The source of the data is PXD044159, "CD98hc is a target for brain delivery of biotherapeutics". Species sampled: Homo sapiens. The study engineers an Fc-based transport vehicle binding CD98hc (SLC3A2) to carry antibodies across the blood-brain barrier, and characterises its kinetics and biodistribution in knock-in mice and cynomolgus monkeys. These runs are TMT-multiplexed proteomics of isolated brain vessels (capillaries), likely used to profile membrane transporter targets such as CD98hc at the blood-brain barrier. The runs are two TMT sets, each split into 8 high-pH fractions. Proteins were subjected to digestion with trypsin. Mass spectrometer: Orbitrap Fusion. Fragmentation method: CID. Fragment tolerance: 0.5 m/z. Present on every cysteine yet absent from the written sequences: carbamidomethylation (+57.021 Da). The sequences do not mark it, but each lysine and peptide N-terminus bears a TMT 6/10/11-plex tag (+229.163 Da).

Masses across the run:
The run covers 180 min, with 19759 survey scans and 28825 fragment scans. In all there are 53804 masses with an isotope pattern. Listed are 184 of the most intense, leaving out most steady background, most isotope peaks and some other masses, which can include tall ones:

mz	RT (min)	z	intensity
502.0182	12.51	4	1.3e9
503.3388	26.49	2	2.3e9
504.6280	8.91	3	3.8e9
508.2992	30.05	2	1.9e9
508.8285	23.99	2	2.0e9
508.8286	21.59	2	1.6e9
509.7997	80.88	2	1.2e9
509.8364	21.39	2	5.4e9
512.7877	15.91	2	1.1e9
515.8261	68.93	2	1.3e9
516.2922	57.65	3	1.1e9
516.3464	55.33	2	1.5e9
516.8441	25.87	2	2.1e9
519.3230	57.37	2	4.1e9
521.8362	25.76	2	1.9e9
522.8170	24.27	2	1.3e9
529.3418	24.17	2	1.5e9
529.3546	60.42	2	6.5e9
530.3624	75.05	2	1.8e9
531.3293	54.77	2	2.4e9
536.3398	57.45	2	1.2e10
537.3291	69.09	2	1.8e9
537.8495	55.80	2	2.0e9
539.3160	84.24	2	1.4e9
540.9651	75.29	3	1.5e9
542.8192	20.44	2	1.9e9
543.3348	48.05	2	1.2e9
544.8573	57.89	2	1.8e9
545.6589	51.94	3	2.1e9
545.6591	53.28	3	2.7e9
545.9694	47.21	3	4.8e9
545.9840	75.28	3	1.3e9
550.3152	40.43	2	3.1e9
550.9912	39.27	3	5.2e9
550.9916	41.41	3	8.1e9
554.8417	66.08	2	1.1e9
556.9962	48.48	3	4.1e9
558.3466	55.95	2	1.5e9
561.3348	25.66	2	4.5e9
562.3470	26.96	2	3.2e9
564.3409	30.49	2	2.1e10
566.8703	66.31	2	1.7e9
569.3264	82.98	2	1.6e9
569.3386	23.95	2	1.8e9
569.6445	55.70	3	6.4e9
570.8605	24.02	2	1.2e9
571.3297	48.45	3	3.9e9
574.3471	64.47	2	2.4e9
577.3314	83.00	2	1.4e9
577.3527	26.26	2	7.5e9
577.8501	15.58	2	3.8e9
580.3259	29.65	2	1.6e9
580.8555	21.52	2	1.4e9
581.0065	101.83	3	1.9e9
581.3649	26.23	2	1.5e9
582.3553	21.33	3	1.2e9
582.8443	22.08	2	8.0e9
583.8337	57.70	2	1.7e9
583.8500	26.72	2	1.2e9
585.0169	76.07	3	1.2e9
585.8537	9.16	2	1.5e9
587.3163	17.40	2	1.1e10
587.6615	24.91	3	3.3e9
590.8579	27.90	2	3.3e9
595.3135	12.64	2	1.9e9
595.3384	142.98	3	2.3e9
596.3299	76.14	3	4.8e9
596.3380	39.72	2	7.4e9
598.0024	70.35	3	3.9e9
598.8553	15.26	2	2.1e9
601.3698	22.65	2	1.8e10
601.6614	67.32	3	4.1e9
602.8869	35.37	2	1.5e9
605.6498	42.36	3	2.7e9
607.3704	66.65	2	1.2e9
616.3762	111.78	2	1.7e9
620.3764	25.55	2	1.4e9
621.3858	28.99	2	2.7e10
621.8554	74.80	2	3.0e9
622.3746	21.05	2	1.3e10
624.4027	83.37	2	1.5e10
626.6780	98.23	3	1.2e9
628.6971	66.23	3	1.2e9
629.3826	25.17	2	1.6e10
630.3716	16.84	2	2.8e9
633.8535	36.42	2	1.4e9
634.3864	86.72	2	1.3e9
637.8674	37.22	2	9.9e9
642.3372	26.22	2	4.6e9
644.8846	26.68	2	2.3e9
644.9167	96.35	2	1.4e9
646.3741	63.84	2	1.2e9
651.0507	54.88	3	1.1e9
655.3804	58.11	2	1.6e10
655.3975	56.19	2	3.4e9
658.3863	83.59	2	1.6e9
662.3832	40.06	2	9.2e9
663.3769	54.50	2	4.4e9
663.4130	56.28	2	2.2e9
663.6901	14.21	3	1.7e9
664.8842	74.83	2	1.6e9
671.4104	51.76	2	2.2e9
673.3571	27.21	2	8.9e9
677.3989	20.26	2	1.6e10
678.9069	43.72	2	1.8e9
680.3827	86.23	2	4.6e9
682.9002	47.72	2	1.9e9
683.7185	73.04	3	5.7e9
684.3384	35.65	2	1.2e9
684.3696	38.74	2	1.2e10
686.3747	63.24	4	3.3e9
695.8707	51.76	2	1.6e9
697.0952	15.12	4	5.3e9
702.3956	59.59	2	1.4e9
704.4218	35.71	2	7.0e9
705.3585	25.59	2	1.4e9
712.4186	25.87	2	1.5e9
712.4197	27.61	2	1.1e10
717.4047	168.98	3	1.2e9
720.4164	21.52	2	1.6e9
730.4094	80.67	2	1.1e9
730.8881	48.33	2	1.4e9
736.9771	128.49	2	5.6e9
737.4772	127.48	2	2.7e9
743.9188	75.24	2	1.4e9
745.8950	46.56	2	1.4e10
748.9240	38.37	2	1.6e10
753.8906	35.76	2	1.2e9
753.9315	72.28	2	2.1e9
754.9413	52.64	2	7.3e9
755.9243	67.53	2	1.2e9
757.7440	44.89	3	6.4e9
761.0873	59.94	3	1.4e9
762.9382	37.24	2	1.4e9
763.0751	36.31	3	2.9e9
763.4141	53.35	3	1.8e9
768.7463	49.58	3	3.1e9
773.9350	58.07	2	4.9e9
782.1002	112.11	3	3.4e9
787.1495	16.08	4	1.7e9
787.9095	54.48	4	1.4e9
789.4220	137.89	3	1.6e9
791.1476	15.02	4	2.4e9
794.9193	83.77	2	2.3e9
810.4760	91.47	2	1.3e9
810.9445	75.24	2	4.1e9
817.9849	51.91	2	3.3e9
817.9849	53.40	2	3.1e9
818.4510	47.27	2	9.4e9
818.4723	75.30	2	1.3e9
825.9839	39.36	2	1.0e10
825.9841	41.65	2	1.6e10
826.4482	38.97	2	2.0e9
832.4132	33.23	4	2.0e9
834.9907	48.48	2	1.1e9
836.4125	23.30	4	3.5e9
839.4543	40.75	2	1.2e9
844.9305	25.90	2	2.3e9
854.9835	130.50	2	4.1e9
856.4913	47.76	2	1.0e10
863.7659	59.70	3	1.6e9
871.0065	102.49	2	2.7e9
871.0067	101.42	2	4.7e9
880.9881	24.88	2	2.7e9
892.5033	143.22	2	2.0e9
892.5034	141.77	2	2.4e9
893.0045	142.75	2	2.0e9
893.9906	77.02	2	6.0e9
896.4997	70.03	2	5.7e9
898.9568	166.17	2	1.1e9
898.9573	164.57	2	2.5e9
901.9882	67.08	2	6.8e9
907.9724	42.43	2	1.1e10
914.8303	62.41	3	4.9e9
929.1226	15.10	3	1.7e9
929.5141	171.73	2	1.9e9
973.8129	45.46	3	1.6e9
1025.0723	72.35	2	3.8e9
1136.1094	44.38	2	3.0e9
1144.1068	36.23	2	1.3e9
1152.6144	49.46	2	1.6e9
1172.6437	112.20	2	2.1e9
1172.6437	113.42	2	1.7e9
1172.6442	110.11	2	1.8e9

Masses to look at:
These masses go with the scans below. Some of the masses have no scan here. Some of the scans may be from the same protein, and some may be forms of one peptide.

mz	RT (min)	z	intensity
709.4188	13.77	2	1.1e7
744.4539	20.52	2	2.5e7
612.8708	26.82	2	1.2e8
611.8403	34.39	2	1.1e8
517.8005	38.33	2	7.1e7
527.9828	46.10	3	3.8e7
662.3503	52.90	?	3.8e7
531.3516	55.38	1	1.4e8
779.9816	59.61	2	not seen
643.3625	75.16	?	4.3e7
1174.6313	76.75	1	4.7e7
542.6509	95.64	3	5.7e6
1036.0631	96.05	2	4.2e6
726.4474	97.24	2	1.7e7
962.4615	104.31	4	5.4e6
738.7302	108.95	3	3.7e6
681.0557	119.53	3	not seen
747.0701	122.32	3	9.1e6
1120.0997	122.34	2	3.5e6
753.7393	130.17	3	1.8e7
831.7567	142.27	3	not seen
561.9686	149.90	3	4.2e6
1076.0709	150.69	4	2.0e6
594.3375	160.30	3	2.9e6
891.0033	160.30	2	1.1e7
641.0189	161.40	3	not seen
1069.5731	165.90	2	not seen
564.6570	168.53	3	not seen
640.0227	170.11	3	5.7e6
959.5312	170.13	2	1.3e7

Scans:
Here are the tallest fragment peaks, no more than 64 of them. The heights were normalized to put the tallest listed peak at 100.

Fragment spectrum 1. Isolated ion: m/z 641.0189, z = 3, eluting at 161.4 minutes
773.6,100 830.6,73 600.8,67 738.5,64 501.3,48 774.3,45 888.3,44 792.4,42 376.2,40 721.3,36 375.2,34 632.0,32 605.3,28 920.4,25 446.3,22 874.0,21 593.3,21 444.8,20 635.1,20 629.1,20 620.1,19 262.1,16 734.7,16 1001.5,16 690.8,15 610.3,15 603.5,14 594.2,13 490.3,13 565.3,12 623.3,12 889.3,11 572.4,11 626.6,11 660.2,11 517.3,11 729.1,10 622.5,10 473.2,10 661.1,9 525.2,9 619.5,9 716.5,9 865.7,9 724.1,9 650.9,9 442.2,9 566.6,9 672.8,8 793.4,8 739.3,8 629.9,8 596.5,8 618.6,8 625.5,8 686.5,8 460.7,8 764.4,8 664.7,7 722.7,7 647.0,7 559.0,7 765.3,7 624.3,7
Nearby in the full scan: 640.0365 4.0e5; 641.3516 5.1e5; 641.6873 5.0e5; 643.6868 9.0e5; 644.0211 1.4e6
Best hit: DFLPADIQAQFAISR (very strong)
Peak annotations:
ion	m/z
y2	262.1
y3	375.2
y4	446.3
y8++	460.7
b7++	501.3
y9++	517.3
b8++	565.3
y5	593.3
b9++	600.8
b3	605.3
y11++	610.3
precursor-H2O+++	635.1
b10++	664.7
y6	721.3
b11++	738.5
b12++	774.3
y7	792.4
y7 isotope	793.4
b13++	830.6
b14++	874.0
b6	888.3
b6 isotope	889.3
y8	920.4
b7	1001.5

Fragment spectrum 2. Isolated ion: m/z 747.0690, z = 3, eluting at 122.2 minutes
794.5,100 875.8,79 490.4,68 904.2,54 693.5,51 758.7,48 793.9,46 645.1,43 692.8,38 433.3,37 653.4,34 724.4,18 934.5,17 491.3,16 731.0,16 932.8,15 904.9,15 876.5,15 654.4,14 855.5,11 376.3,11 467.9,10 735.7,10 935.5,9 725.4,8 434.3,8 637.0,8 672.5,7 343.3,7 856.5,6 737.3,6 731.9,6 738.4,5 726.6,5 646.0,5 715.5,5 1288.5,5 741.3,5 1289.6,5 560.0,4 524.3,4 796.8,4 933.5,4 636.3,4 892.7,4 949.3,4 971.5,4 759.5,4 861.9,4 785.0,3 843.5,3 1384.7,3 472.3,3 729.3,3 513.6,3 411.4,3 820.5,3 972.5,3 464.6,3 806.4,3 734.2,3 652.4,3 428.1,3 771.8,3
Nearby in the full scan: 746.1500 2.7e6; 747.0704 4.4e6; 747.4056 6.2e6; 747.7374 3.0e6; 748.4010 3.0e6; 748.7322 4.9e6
Best hit: LPQQFQGDQLMAYGGK (very strong)
Peak annotations:
ion	m/z
b1	343.3
y1	376.3
y2	433.3
y2 isotope	434.3
y3-H2O	472.3
y3	490.4
y3 isotope	491.3
y4	653.4
y4 isotope	654.4
b10++	692.8
y5	724.4
y5 isotope	725.4
b11++	758.7
b12-H2O++	785.0
b12++	793.9
b5	843.5
y6	855.5
y6 isotope	856.5
b13++	875.8
b14++	904.2
b15++	932.8
b6	971.5
b10	1384.7

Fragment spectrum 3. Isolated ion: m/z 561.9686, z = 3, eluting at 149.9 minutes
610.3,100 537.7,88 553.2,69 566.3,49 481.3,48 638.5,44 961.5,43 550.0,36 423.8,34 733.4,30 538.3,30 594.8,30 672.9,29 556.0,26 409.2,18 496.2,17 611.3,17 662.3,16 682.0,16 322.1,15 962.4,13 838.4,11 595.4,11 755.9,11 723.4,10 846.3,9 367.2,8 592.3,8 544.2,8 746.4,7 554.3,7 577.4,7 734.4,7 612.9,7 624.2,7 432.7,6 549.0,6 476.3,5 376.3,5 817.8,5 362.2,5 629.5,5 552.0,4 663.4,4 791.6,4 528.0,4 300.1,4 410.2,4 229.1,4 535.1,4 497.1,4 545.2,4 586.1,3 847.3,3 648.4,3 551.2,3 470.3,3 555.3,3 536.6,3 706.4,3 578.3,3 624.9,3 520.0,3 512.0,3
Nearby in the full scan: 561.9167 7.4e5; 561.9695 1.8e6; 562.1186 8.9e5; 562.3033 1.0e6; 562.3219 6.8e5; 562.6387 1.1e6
Best hit: GDFIALDLGGSSFR (very strong)
Peak annotations:
ion	m/z
y2	322.1
y7++	362.2
b5++	367.2
y3	409.2
y3 isotope	410.2
b6++	423.8
y9++	476.3
b7++	481.3
y4	496.2
y4 isotope	497.1
y10++	512.0
b8++	537.7
y5	553.2
y5 isotope	554.3
precursor-H2O+++	556.0
b9++	566.3
y6-H2O	592.3
b10++	594.8
y6	610.3
y6 isotope	611.3
b11++	638.5
b4	662.3
b4 isotope	663.4
b12-H2O++	672.9
b12++	682.0
y7	723.4
b5	733.4
b5 isotope	734.4
b13++	755.9
y8	838.4
b6	846.3
b6 isotope	847.3
b7	961.5
b7 isotope	962.4

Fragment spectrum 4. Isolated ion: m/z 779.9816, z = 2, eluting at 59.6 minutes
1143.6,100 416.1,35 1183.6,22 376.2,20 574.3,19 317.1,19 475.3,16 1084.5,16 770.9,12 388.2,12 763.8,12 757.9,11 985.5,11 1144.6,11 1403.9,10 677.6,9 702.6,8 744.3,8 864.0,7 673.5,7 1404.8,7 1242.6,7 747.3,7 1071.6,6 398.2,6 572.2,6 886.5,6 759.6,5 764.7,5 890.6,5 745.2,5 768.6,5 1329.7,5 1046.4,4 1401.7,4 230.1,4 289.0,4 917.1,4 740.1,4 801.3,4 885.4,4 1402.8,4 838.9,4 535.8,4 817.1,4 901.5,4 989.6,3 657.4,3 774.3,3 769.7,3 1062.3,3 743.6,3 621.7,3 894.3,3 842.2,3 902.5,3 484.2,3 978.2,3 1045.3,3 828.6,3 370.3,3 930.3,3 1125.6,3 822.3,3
Best hit: SVPGSQTVVVK (very strong)
Peak annotations:
ion	m/z
a1	289.0
b1	317.1
y1	376.2
a2	388.2
b2-H2O	398.2
b2	416.1
y2	475.3
y3	574.3
b5	657.4
y4	673.5
precursor-H2O++	770.9
y6-NH3	885.4
b7	886.5
b8	985.5
y7	989.6
b9	1084.5
y9-H2O	1125.6
y9	1143.6
y9 isotope	1144.6
b10	1183.6
y10	1242.6

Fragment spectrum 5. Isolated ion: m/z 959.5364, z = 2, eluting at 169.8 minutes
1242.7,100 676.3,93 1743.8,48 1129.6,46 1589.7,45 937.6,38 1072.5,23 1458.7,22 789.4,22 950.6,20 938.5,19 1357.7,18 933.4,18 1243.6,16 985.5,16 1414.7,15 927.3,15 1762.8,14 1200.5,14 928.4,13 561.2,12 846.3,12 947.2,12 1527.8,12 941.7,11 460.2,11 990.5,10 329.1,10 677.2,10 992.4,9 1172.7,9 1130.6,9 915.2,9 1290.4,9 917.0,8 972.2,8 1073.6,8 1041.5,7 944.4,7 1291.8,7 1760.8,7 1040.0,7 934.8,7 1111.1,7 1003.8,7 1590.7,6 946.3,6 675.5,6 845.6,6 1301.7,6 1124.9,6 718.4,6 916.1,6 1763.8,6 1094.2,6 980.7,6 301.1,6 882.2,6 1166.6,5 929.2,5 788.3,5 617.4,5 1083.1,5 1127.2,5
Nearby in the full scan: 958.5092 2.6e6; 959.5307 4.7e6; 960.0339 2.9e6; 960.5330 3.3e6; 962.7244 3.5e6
Best hit: VMTDLGSGPITLLTDR (strong)
Peak annotations:
ion	m/z
a1	301.1
b1	329.1
b2	460.2
b3	561.2
y5	617.4
b4	676.3
b4 isotope	677.2
y6	718.4
b5	789.4
b6	846.3
b7	933.4
precursor-H2O++	950.6
y9	985.5
b8	990.5
y10	1072.5
y10 isotope	1073.6
y11	1129.6
y11 isotope	1130.6
b10	1200.5
y12	1242.7
y12 isotope	1243.6
b11	1301.7
y13	1357.7
b12	1414.7
y14	1458.7
b13	1527.8
y15	1589.7
y15 isotope	1590.7
b15	1743.8

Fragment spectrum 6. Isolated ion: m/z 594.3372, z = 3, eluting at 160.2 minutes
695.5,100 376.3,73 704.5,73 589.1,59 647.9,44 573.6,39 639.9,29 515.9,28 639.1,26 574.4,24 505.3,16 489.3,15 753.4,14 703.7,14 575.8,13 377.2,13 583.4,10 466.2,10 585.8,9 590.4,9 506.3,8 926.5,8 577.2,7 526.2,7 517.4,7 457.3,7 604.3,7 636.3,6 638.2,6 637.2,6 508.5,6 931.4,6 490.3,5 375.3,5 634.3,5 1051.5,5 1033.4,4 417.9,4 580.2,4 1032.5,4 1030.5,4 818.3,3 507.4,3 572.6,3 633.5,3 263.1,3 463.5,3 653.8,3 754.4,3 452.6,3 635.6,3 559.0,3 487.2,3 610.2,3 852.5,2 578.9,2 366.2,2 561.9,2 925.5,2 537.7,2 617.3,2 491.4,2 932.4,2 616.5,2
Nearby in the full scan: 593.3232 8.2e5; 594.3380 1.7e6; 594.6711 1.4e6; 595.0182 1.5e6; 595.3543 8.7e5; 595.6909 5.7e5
Best hit: LQMSITEIMEK (strong); ARIREEYEEK (very weak)
The evidence is split between these peptides.
Peak annotations (first sequence):
ion	m/z
y1	376.3
y1 isotope	377.2
y2	505.3
b8++	573.6
y3	636.3
b9++	639.1
b10++	703.7
b7	1032.5

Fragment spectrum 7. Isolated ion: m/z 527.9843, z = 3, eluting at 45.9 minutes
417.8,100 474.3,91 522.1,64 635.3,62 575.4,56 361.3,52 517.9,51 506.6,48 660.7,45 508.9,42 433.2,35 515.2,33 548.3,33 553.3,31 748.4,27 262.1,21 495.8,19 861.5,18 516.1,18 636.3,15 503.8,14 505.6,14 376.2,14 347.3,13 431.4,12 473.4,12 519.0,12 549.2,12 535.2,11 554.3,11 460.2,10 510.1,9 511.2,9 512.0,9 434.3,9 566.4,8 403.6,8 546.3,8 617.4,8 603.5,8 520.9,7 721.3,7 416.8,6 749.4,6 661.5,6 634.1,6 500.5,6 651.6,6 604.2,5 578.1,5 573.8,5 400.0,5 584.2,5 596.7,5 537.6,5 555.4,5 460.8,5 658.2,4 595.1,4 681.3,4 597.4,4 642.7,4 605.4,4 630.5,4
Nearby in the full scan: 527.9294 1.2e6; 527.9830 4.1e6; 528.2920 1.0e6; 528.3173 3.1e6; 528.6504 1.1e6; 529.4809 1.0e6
Best hit: VSHPALLSDGK (very strong)
Peak annotations:
ion	m/z
b5++	361.3
y1	376.2
b6++	417.8
y6++	431.4
y2	433.2
y2 isotope	434.3
b7++	474.3
b8-H2O++	508.9
y8++	515.2
b8++	517.9
precursor-H2O+++	522.1
y3	548.3
y3 isotope	549.2
b3	553.3
b3 isotope	554.3
b9-H2O++	566.4
b9++	575.4
y4-H2O	617.4
y4	635.3
y4 isotope	636.3
b5	721.3
y5	748.4
y5 isotope	749.4
y6	861.5

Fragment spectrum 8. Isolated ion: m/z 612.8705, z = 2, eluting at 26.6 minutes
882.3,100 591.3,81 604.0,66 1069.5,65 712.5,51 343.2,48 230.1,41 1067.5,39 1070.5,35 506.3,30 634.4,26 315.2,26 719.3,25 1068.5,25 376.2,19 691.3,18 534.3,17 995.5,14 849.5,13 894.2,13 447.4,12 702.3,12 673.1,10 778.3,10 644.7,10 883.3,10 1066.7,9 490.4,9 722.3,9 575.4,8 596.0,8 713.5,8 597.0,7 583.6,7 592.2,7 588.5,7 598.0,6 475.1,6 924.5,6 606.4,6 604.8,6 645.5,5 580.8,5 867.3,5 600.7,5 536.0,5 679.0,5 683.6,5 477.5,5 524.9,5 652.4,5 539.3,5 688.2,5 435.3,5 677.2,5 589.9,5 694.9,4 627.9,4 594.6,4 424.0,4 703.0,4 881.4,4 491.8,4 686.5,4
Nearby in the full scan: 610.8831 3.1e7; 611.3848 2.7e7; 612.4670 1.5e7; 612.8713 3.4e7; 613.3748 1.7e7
Best hit: IYQGSAK (very strong)
Peak annotations:
ion	m/z
a1	315.2
b1	343.2
y1	376.2
y2	447.4
b2	506.3
y3	534.3
y4	591.3
y4 isotope	592.2
precursor-H2O++	604.0
a3	606.4
b3	634.4
b4	691.3
y5-NH3	702.3
y5	719.3
b5	778.3
b6	849.5
y6	882.3
y6 isotope	883.3

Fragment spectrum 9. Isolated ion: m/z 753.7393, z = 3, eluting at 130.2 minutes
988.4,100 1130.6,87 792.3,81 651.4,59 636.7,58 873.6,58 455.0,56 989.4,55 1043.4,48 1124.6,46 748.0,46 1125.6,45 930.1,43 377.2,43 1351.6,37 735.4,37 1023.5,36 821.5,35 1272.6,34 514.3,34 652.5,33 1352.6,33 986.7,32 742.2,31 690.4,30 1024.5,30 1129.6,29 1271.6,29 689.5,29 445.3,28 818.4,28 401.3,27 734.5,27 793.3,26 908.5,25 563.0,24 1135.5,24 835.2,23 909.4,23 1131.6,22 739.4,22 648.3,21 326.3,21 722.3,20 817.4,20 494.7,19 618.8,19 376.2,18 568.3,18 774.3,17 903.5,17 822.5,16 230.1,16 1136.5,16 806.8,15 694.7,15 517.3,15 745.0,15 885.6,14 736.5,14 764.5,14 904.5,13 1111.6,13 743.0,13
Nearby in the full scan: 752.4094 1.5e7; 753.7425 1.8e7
Best hit: TGEMSGPVFTDSGIHIILR (very strong)
Peak annotations:
ion	m/z
y5++	326.3
y3	401.3
b7++	445.3
y8++	455.0
b8++	494.7
y4	514.3
b3	517.3
y10++	563.0
b9++	568.3
b10++	618.8
y11++	636.7
b4	648.3
y5	651.4
y5 isotope	652.5
y13++	734.5
b5	735.4
b5 isotope	736.5
b13-H2O++	739.4
precursor-H2O+++	748.0
y6	764.5
b6-H2O	774.3
b6	792.3
b6 isotope	793.3
y15++	806.8
y7	821.5
y7 isotope	822.5
b15++	873.6
y8	908.5
b16++	930.1
b17++	986.7
b8	988.4
b8 isotope	989.4
y9	1023.5
y9 isotope	1024.5
b18++	1043.4
y10	1124.6
b9	1135.5
b9 isotope	1136.5
y11	1271.6
b11	1351.6
b11 isotope	1352.6

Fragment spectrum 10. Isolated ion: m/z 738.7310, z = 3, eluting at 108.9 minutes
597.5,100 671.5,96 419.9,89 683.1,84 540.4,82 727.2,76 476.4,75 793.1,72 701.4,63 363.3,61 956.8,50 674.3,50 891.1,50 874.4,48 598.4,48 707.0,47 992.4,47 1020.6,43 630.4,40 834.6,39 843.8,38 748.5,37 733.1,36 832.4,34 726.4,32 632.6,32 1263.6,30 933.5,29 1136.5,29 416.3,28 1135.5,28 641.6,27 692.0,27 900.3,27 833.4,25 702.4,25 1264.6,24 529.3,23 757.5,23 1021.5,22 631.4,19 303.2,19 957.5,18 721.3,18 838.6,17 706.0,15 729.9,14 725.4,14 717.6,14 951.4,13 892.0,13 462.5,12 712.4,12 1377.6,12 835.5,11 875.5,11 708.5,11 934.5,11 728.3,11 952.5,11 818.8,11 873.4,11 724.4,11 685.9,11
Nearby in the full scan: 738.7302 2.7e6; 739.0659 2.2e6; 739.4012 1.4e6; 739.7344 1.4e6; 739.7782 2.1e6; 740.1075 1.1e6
Best hit: ETHQLLQDSTMATLLAGR (very strong)
Peak annotations:
ion	m/z
y3	303.2
b4++	363.3
y4	416.3
b5++	419.9
b6++	476.4
y5	529.3
b7++	540.4
y6	630.4
y6 isotope	631.4
y12++	632.6
b9++	641.6
b10++	692.0
y7	701.4
y7 isotope	702.4
b4	725.4
precursor-H2O+++	733.1
b11-H2O++	748.5
b11++	757.5
b12++	793.1
y8	832.4
b13-H2O++	834.6
b5	838.6
b13++	843.8
b14-H2O++	891.1
b14++	900.3
y9	933.5
b6	951.4
b15++	956.8
b16++	992.4
y10 or b17++	1020.6
y11	1135.5
y12	1263.6
y12 isotope	1264.6

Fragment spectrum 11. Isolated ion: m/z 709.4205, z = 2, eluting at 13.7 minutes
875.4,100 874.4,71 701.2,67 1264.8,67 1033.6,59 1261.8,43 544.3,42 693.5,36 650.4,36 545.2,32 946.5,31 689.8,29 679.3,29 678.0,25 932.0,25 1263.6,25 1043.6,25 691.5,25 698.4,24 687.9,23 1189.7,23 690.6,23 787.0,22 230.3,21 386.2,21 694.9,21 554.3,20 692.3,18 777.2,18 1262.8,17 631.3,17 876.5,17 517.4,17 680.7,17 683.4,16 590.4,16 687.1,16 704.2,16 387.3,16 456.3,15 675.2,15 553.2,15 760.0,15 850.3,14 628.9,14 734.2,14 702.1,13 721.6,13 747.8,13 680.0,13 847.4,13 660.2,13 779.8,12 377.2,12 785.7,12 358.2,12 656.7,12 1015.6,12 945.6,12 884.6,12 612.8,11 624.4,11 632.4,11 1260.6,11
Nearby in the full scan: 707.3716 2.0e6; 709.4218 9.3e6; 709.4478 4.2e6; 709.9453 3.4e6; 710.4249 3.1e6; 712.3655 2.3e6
Best hit: unidentified

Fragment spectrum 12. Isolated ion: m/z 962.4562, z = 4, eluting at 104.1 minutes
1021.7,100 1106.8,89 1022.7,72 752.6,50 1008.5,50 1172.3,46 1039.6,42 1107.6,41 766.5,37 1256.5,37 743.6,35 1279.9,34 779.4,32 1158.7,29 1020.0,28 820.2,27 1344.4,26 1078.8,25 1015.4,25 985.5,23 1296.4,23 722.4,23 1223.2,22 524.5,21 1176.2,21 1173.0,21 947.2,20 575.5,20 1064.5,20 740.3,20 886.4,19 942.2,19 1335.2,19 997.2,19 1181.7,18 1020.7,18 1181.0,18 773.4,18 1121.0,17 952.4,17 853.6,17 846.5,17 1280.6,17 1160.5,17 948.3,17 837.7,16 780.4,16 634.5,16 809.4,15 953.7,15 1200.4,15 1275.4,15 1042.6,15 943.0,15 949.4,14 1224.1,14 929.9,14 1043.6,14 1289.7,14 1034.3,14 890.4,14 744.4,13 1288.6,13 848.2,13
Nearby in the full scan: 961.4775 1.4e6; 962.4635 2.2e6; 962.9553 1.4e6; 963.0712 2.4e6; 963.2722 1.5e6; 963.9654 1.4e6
Best hit: GGGVCINCLQNTMGINCETCIDGYYRPHK via the M+1 peak (weak); GGGVCINCLQNTMGIN(deam)CETCIDGYYRPHK (very weak)
The 1 Da shift has two readings: isotope or deamidation.
Peak annotations (first sequence):
ion	m/z
y7++	575.5
b12++	752.6
y4	766.5
b6	773.4
b14++	846.5
y14++	1021.7
y16++	1106.8
b9	1160.5
y17++	1172.3
y19++	1279.9
b10	1288.6

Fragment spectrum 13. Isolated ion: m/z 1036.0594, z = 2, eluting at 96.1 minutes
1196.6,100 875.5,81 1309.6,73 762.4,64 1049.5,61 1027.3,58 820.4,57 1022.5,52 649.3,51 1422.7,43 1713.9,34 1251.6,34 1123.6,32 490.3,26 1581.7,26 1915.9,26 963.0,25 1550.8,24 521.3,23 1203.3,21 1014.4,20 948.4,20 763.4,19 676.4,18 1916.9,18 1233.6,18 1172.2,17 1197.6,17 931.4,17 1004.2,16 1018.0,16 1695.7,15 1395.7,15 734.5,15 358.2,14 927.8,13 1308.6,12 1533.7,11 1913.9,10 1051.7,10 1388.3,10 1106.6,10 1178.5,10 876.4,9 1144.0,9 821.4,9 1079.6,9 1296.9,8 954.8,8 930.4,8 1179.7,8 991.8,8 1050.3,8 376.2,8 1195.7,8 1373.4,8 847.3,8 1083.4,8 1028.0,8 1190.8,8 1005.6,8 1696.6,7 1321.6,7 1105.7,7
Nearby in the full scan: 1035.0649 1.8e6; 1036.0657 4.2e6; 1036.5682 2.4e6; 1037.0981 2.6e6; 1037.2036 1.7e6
Best hit: QYQLLFTQGSGENK (strong)
Peak annotations:
ion	m/z
b1	358.2
y1	376.2
y2	490.3
b2	521.3
b3	649.3
y4	676.4
a4	734.5
b4	762.4
y5	763.4
y6	820.4
y6 isotope	821.4
b5	875.5
b5 isotope	876.4
y7-H2O	930.4
y7-NH3	931.4
y7	948.4
b6-NH3	1005.6
b6	1022.5
precursor-H2O++	1027.3
precursor-NH3++	1028.0
y8	1049.5
y8 isotope	1050.3
b7-H2O	1105.7
b7-NH3	1106.6
b7	1123.6
y9-H2O	1178.5
y9	1196.6
y9 isotope	1197.6
b8-H2O	1233.6
b8	1251.6
b9	1308.6
y10	1309.6
b10	1395.7
y11	1422.7
y12-NH3	1533.7
y12	1550.8
b12	1581.7
b13	1695.7
b13 isotope	1696.6
y13	1713.9

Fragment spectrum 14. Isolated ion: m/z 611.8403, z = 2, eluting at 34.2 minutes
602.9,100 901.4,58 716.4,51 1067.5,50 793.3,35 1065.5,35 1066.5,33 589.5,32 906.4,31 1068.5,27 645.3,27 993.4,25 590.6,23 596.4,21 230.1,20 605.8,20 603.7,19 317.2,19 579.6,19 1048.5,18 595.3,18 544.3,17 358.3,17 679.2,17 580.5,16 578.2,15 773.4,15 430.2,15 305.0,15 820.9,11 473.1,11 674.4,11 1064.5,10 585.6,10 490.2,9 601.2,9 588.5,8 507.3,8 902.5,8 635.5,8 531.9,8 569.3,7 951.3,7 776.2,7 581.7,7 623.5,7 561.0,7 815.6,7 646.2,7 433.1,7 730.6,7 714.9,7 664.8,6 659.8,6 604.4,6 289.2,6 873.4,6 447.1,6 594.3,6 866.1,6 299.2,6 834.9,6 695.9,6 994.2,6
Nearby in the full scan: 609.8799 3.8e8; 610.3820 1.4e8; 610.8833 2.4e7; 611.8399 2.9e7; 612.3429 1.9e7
Best hit: SLNTAGQFR (very strong)
Peak annotations:
ion	m/z
a1	289.2
y2-NH3	305.0
b1	317.2
b2	430.2
y3-NH3	433.1
y4-NH3	490.2
y4	507.3
b3	544.3
y5	578.2
precursor-H2O++	602.9
b4	645.3
b4 isotope	646.2
y6	679.2
b5	716.4
b6	773.4
y7	793.3
a7	873.4
b7	901.4
b7 isotope	902.5
y8	906.4
b8	1048.5

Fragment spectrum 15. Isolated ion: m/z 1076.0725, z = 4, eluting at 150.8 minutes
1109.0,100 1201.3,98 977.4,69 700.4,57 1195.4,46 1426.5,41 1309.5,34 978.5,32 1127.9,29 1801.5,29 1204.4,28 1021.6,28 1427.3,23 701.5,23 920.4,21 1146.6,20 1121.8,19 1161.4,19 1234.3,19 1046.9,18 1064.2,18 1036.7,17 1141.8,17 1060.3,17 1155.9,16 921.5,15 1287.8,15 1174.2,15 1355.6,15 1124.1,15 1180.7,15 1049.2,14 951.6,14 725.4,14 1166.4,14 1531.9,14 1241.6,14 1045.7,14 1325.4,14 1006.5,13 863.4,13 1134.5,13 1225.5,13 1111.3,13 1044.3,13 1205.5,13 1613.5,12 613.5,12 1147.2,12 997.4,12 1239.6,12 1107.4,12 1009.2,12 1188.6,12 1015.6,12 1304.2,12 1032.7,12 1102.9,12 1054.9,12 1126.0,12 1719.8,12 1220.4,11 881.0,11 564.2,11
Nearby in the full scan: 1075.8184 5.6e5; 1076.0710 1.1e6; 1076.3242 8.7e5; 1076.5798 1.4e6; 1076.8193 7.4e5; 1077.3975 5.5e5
Best hit: ITLIVDGNAVGAESPHTQSTSVDTNNPIYVGGYPAGVK via the M+1 peak (very weak); ITLIVDGN(deam)AVGAESPHTQSTSVDTNNPIYVGGYPAGVK (very weak); ITLIVDGNAVGAESPHTQSTSVDTNN(deam)PIYVGGYPAGVK (very weak); ITLIVDGNAVGAESPHTQSTSVDTN(deam)NPIYVGGYPAGVK (very weak)
Peak annotations (first sequence):
ion	m/z
y5	700.4
y5 isotope	701.5
y12++	725.4
y6	863.4
y7	920.4
y7 isotope	921.5
y8	977.4
y8 isotope	978.5
b20++	1111.3
y20++	1134.5
b22-H2O++ or b22-NH3++	1195.4
b22++	1204.4
b10	1225.5
y10	1239.6
b26++	1426.5
b32++	1719.8

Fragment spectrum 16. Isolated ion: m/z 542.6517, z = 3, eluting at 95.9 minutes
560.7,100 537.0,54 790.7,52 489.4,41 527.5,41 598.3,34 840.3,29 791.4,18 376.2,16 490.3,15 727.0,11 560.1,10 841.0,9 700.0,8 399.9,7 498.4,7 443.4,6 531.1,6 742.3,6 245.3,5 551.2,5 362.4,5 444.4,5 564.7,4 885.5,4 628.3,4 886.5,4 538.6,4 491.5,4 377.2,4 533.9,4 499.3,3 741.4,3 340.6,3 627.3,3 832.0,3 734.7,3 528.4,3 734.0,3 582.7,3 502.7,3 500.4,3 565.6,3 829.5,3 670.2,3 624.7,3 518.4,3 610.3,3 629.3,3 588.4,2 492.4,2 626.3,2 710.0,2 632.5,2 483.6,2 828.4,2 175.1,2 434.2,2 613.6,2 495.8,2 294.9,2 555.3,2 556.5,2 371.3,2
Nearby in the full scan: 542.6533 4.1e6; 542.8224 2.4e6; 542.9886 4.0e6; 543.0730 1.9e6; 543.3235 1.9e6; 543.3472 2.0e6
Best hit: TPVTLGSDQPLLR (very strong)
Peak annotations:
ion	m/z
y1	175.1
y4	498.4
b3	527.5
b3 isotope	528.4
precursor-H2O+++	537.0
y5	626.3
b4	628.3
y7	828.4

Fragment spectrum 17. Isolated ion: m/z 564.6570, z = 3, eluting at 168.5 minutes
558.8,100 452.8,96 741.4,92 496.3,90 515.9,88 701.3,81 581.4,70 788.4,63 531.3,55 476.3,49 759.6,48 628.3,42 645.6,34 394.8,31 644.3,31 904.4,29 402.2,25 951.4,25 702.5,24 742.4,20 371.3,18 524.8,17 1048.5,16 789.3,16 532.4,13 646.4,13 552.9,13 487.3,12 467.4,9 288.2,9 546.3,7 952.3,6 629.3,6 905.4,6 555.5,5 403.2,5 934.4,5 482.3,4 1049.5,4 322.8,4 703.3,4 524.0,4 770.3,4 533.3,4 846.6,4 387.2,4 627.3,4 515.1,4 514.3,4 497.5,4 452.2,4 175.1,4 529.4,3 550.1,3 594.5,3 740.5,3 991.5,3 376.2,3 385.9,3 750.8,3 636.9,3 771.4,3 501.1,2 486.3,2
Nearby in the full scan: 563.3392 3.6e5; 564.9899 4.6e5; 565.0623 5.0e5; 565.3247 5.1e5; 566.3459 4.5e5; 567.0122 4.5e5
Best hit: LADVLYSGLENIR (very strong)
Peak annotations:
ion	m/z
y1	175.1
y2	288.2
y5++	322.8
b5++	371.3
y7++	394.8
y3	402.2
y3 isotope	403.2
b6++	452.8
y8++	476.3
b7-H2O++	487.3
b7++	496.3
y4-NH3	514.3
b8-H2O++	515.9
b8++	524.8
b3	529.4
y4	531.3
y4 isotope	532.4
precursor-H2O+++	558.8
b9++	581.4
y5-NH3	627.3
b4	628.3
b4 isotope	629.3
b10-H2O++	636.9
y5	644.3
b10++	645.6
y6	701.3
y6 isotope	702.5
b5	741.4
b5 isotope	742.4
b12++	759.6
y7-H2O	770.3
y7	788.4
y7 isotope	789.3
b6	904.4
b6 isotope	905.4
y8-NH3	934.4
y8	951.4
y8 isotope	952.3
b7	991.5
b8	1048.5
b8 isotope	1049.5

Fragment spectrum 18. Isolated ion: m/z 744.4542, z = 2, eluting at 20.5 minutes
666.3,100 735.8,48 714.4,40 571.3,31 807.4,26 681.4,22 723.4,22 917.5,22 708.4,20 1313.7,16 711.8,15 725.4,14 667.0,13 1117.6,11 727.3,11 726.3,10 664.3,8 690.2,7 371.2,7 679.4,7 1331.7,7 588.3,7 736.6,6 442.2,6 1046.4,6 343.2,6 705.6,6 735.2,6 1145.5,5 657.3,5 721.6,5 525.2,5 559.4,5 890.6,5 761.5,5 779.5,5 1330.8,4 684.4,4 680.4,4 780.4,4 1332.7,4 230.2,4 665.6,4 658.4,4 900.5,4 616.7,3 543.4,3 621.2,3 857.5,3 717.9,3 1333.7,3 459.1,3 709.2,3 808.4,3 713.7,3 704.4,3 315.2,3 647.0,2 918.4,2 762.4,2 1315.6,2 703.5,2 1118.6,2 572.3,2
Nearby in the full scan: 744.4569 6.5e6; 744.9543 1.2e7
Best hit: LVEHVPGRPVR (very strong)
Peak annotations:
ion	m/z
a1	315.2
b1	343.2
y3	371.2
b2	442.2
a3	543.4
b3	571.3
b3 isotope	572.3
y6-NH3	664.3
y6	681.4
b4	708.4
b4 isotope	709.2
precursor-H2O++	735.8
a5	779.5
b5	807.4
b5 isotope	808.4
y8-NH3	900.5
y8	917.5
y8 isotope	918.4
b8	1117.6
b8 isotope	1118.6
y10	1145.5
b10	1313.7

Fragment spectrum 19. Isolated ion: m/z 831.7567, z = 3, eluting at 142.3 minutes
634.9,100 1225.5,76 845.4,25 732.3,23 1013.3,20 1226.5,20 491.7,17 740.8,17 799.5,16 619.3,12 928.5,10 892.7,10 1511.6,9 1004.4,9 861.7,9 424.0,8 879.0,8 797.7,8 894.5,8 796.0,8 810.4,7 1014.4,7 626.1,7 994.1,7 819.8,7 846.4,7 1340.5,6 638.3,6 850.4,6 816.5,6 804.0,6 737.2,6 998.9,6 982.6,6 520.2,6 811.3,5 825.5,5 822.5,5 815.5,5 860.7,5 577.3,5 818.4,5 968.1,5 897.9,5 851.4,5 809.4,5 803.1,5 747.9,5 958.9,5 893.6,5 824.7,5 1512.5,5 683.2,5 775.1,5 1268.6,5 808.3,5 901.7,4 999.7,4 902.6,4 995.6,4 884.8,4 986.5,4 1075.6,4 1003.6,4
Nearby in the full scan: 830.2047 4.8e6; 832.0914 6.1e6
Best hit: NFQIIHGNDPDYIVMQFGR (very strong)
Peak annotations:
ion	m/z
b6++	491.7
b7++	520.2
b8++	577.3
b3	619.3
b9++	634.9
y5	638.3
b10++	683.2
b4	732.3
b11++	740.8
b12++	822.5
b5	845.4
b5 isotope	846.4
y7	850.4
b13++	879.0
b14++	928.5
b6	982.6
b15++	994.1
y8	1013.3
y8 isotope	1014.4
y18++	1075.6
y10	1225.5
y10 isotope	1226.5
b9	1268.6
y11	1340.5
y13	1511.6
y13 isotope	1512.5

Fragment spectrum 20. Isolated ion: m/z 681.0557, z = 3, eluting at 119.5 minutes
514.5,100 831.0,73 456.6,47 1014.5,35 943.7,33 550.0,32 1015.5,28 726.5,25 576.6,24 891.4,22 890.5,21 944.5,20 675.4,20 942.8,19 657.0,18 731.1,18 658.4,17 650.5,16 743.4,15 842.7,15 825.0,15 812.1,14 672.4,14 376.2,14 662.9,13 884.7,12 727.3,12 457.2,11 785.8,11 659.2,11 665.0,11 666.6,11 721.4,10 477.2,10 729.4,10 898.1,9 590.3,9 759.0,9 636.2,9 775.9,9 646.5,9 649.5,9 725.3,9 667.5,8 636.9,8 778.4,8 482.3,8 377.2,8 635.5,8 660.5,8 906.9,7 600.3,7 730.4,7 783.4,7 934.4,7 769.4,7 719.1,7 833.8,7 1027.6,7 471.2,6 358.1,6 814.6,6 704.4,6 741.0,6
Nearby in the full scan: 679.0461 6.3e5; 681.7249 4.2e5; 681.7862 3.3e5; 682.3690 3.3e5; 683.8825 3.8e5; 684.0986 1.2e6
Best hit: QIEETLAHFH(ox)LTK (moderate)
Peak annotations:
ion	m/z
b1	358.1
y1	376.2
b2	471.2
y2	477.2
y6++	514.5
y7++	550.0
b8++	576.6
y3	590.3
b3	600.3
y9++	657.0
y10++	721.4
b4	729.4
y4	743.4
y11++	785.8
y12++	842.7
y5	890.5
b6	943.7
b6 isotope	944.5
b7	1014.5
b7 isotope	1015.5
y6	1027.6

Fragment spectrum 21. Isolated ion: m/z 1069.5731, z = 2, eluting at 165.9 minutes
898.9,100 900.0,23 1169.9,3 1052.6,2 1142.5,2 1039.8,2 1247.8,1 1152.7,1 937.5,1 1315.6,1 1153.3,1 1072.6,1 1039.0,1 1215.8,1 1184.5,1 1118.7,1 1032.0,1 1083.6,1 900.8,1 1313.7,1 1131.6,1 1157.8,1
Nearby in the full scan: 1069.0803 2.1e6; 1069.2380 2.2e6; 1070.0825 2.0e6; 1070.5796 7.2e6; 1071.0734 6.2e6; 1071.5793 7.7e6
Best hit: none found

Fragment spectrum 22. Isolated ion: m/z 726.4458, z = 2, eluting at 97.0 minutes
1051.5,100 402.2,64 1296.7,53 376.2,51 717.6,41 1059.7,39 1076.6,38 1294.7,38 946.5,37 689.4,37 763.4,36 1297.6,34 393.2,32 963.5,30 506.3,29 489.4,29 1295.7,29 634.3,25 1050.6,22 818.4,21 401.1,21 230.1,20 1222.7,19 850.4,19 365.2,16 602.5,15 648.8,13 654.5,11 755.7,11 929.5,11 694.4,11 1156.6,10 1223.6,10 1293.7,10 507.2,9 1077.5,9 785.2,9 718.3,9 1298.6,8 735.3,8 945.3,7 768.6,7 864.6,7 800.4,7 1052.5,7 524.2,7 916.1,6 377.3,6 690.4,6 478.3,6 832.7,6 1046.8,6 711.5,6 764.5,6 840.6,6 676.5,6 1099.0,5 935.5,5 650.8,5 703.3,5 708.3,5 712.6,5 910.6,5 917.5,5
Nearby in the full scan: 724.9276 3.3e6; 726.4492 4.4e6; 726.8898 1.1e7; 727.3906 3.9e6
Best hit: YLQESLLK (very strong)
Peak annotations:
ion	m/z
a1	365.2
y1	376.2
y1 isotope	377.3
b1	393.2
a2	478.3
y2	489.4
b2	506.3
b2 isotope	507.2
y3	602.5
b3	634.3
y4	689.4
y4 isotope	690.4
precursor-H2O++	717.6
b4	763.4
b4 isotope	764.5
y5-H2O	800.4
y5	818.4
b5	850.4
y6-NH3	929.5
a6	935.5
b6-H2O	945.3
y6	946.5
b6	963.5
y7	1059.7
b7	1076.6
b7 isotope	1077.5

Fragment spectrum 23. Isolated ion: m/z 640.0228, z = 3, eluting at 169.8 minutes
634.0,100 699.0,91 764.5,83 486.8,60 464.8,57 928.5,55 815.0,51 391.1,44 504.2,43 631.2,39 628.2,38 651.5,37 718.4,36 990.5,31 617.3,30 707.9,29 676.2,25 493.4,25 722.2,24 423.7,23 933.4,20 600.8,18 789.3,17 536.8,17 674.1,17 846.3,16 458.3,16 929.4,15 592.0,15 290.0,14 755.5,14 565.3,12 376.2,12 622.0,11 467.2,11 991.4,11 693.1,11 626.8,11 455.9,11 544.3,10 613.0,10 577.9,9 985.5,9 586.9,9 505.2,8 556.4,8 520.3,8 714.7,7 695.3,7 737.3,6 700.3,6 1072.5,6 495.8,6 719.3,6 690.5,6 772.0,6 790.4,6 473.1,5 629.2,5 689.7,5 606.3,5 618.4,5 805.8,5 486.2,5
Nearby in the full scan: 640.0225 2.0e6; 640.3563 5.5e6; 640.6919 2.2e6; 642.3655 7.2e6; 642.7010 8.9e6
Same neutral mass as scan 5, at another charge and at about the same time. The peaks in common include that scan's b5, b6, b7, b8, y5, y6, y9 and y10.
Best hit: VMTDLGSGPITLLTDR (very strong)
Peak annotations:
ion	m/z
y2	290.0
y3	391.1
y8-H2O++	455.9
y8++	464.8
y4-H2O	486.2
b8-H2O++	486.8
y9++	493.4
b8++	495.8
y4	504.2
y4 isotope	505.2
y10++	536.8
b9++	544.3
y11-H2O++	556.4
y11++	565.3
b10-H2O++	592.0
b10++	600.8
y5	617.3
y5 isotope	618.4
y12++	622.0
precursor-H2O+++	634.0
b11++	651.5
b4	676.2
b12-H2O++	699.0
y6-H2O	700.3
b12++	707.9
y6	718.4
y6 isotope	719.3
b13-H2O++	755.5
b13++	764.5
b5	789.3
b5 isotope	790.4
b14++	815.0
b6	846.3
y8	928.5
y8 isotope	929.4
b7	933.4
y9	985.5
b8	990.5
b8 isotope	991.4
y10	1072.5

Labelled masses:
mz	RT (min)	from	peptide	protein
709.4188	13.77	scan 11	unknown	-
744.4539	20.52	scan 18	LVEHVPGRPVR	LAMA1
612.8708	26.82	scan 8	IYQGSAK	TGM2
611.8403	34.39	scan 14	SLNTAGQFR	LAMA1
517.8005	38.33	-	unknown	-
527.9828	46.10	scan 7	VSHPALLSDGK	LAMA1
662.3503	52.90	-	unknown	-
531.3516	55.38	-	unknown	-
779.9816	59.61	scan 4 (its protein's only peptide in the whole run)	SVPGSQTVVVK	PODXL (rests on one peptide)
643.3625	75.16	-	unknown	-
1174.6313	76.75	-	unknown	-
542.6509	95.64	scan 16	TPVTLGSDQPLLR	LAMA1
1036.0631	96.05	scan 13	QYQLLFTQGSGENK	HM13
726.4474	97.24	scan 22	YLQESLLK	LAMA1
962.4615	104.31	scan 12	GGGVCINCLQNTMGINCETCIDGYYRPHK via the M+1 peak (uncertain)	LAMA1, if the peptide is right
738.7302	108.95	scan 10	ETHQLLQDSTMATLLAGR	LAMA1
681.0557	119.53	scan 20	QIEETLAHFH(ox)LTK (uncertain)	HK1, if the peptide is right
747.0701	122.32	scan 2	LPQQFQGDQLMAYGGK	LAMA1
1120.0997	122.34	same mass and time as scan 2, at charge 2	LPQQFQGDQLMAYGGK	LAMA1
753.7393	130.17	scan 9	TGEMSGPVFTDSGIHIILR	PIN1
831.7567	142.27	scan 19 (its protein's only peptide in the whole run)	NFQIIHGNDPDYIVMQFGR	TUB (rests on one peptide)
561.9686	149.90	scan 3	GDFIALDLGGSSFR	HK1
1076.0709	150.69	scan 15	ITLIVDGNAVGAESPHTQSTSVDTNNPIYVGGYPAGVK via the M+1 peak (only a guess)	LAMA1, if the peptide is right
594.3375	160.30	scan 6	LQMSITEIMEK	LAMA1
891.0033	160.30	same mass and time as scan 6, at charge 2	LQMSITEIMEK	LAMA1
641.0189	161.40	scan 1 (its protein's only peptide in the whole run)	DFLPADIQAQFAISR	SNX8 (rests on one peptide)
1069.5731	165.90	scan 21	unknown	-
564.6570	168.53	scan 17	LADVLYSGLENIR	LAMA1
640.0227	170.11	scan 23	VMTDLGSGPITLLTDR	LAMA1
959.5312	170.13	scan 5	VMTDLGSGPITLLTDR	LAMA1

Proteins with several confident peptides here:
- Scans 2, 5, 6, 7, 10, 14, 16, 17, 18, 22 and 23: 10 peptides of Laminin subunit alpha-1 (LAMA1, P25391). These scans cover residues 52-62, 348-356, 1168-1180, 1221-1236, 1600-1607, 1664-1674, 1881-1893, 2052-2069, 2365-2380 and 2786-2796 of its 3075 residues. Scans 12 and 15 may belong here too.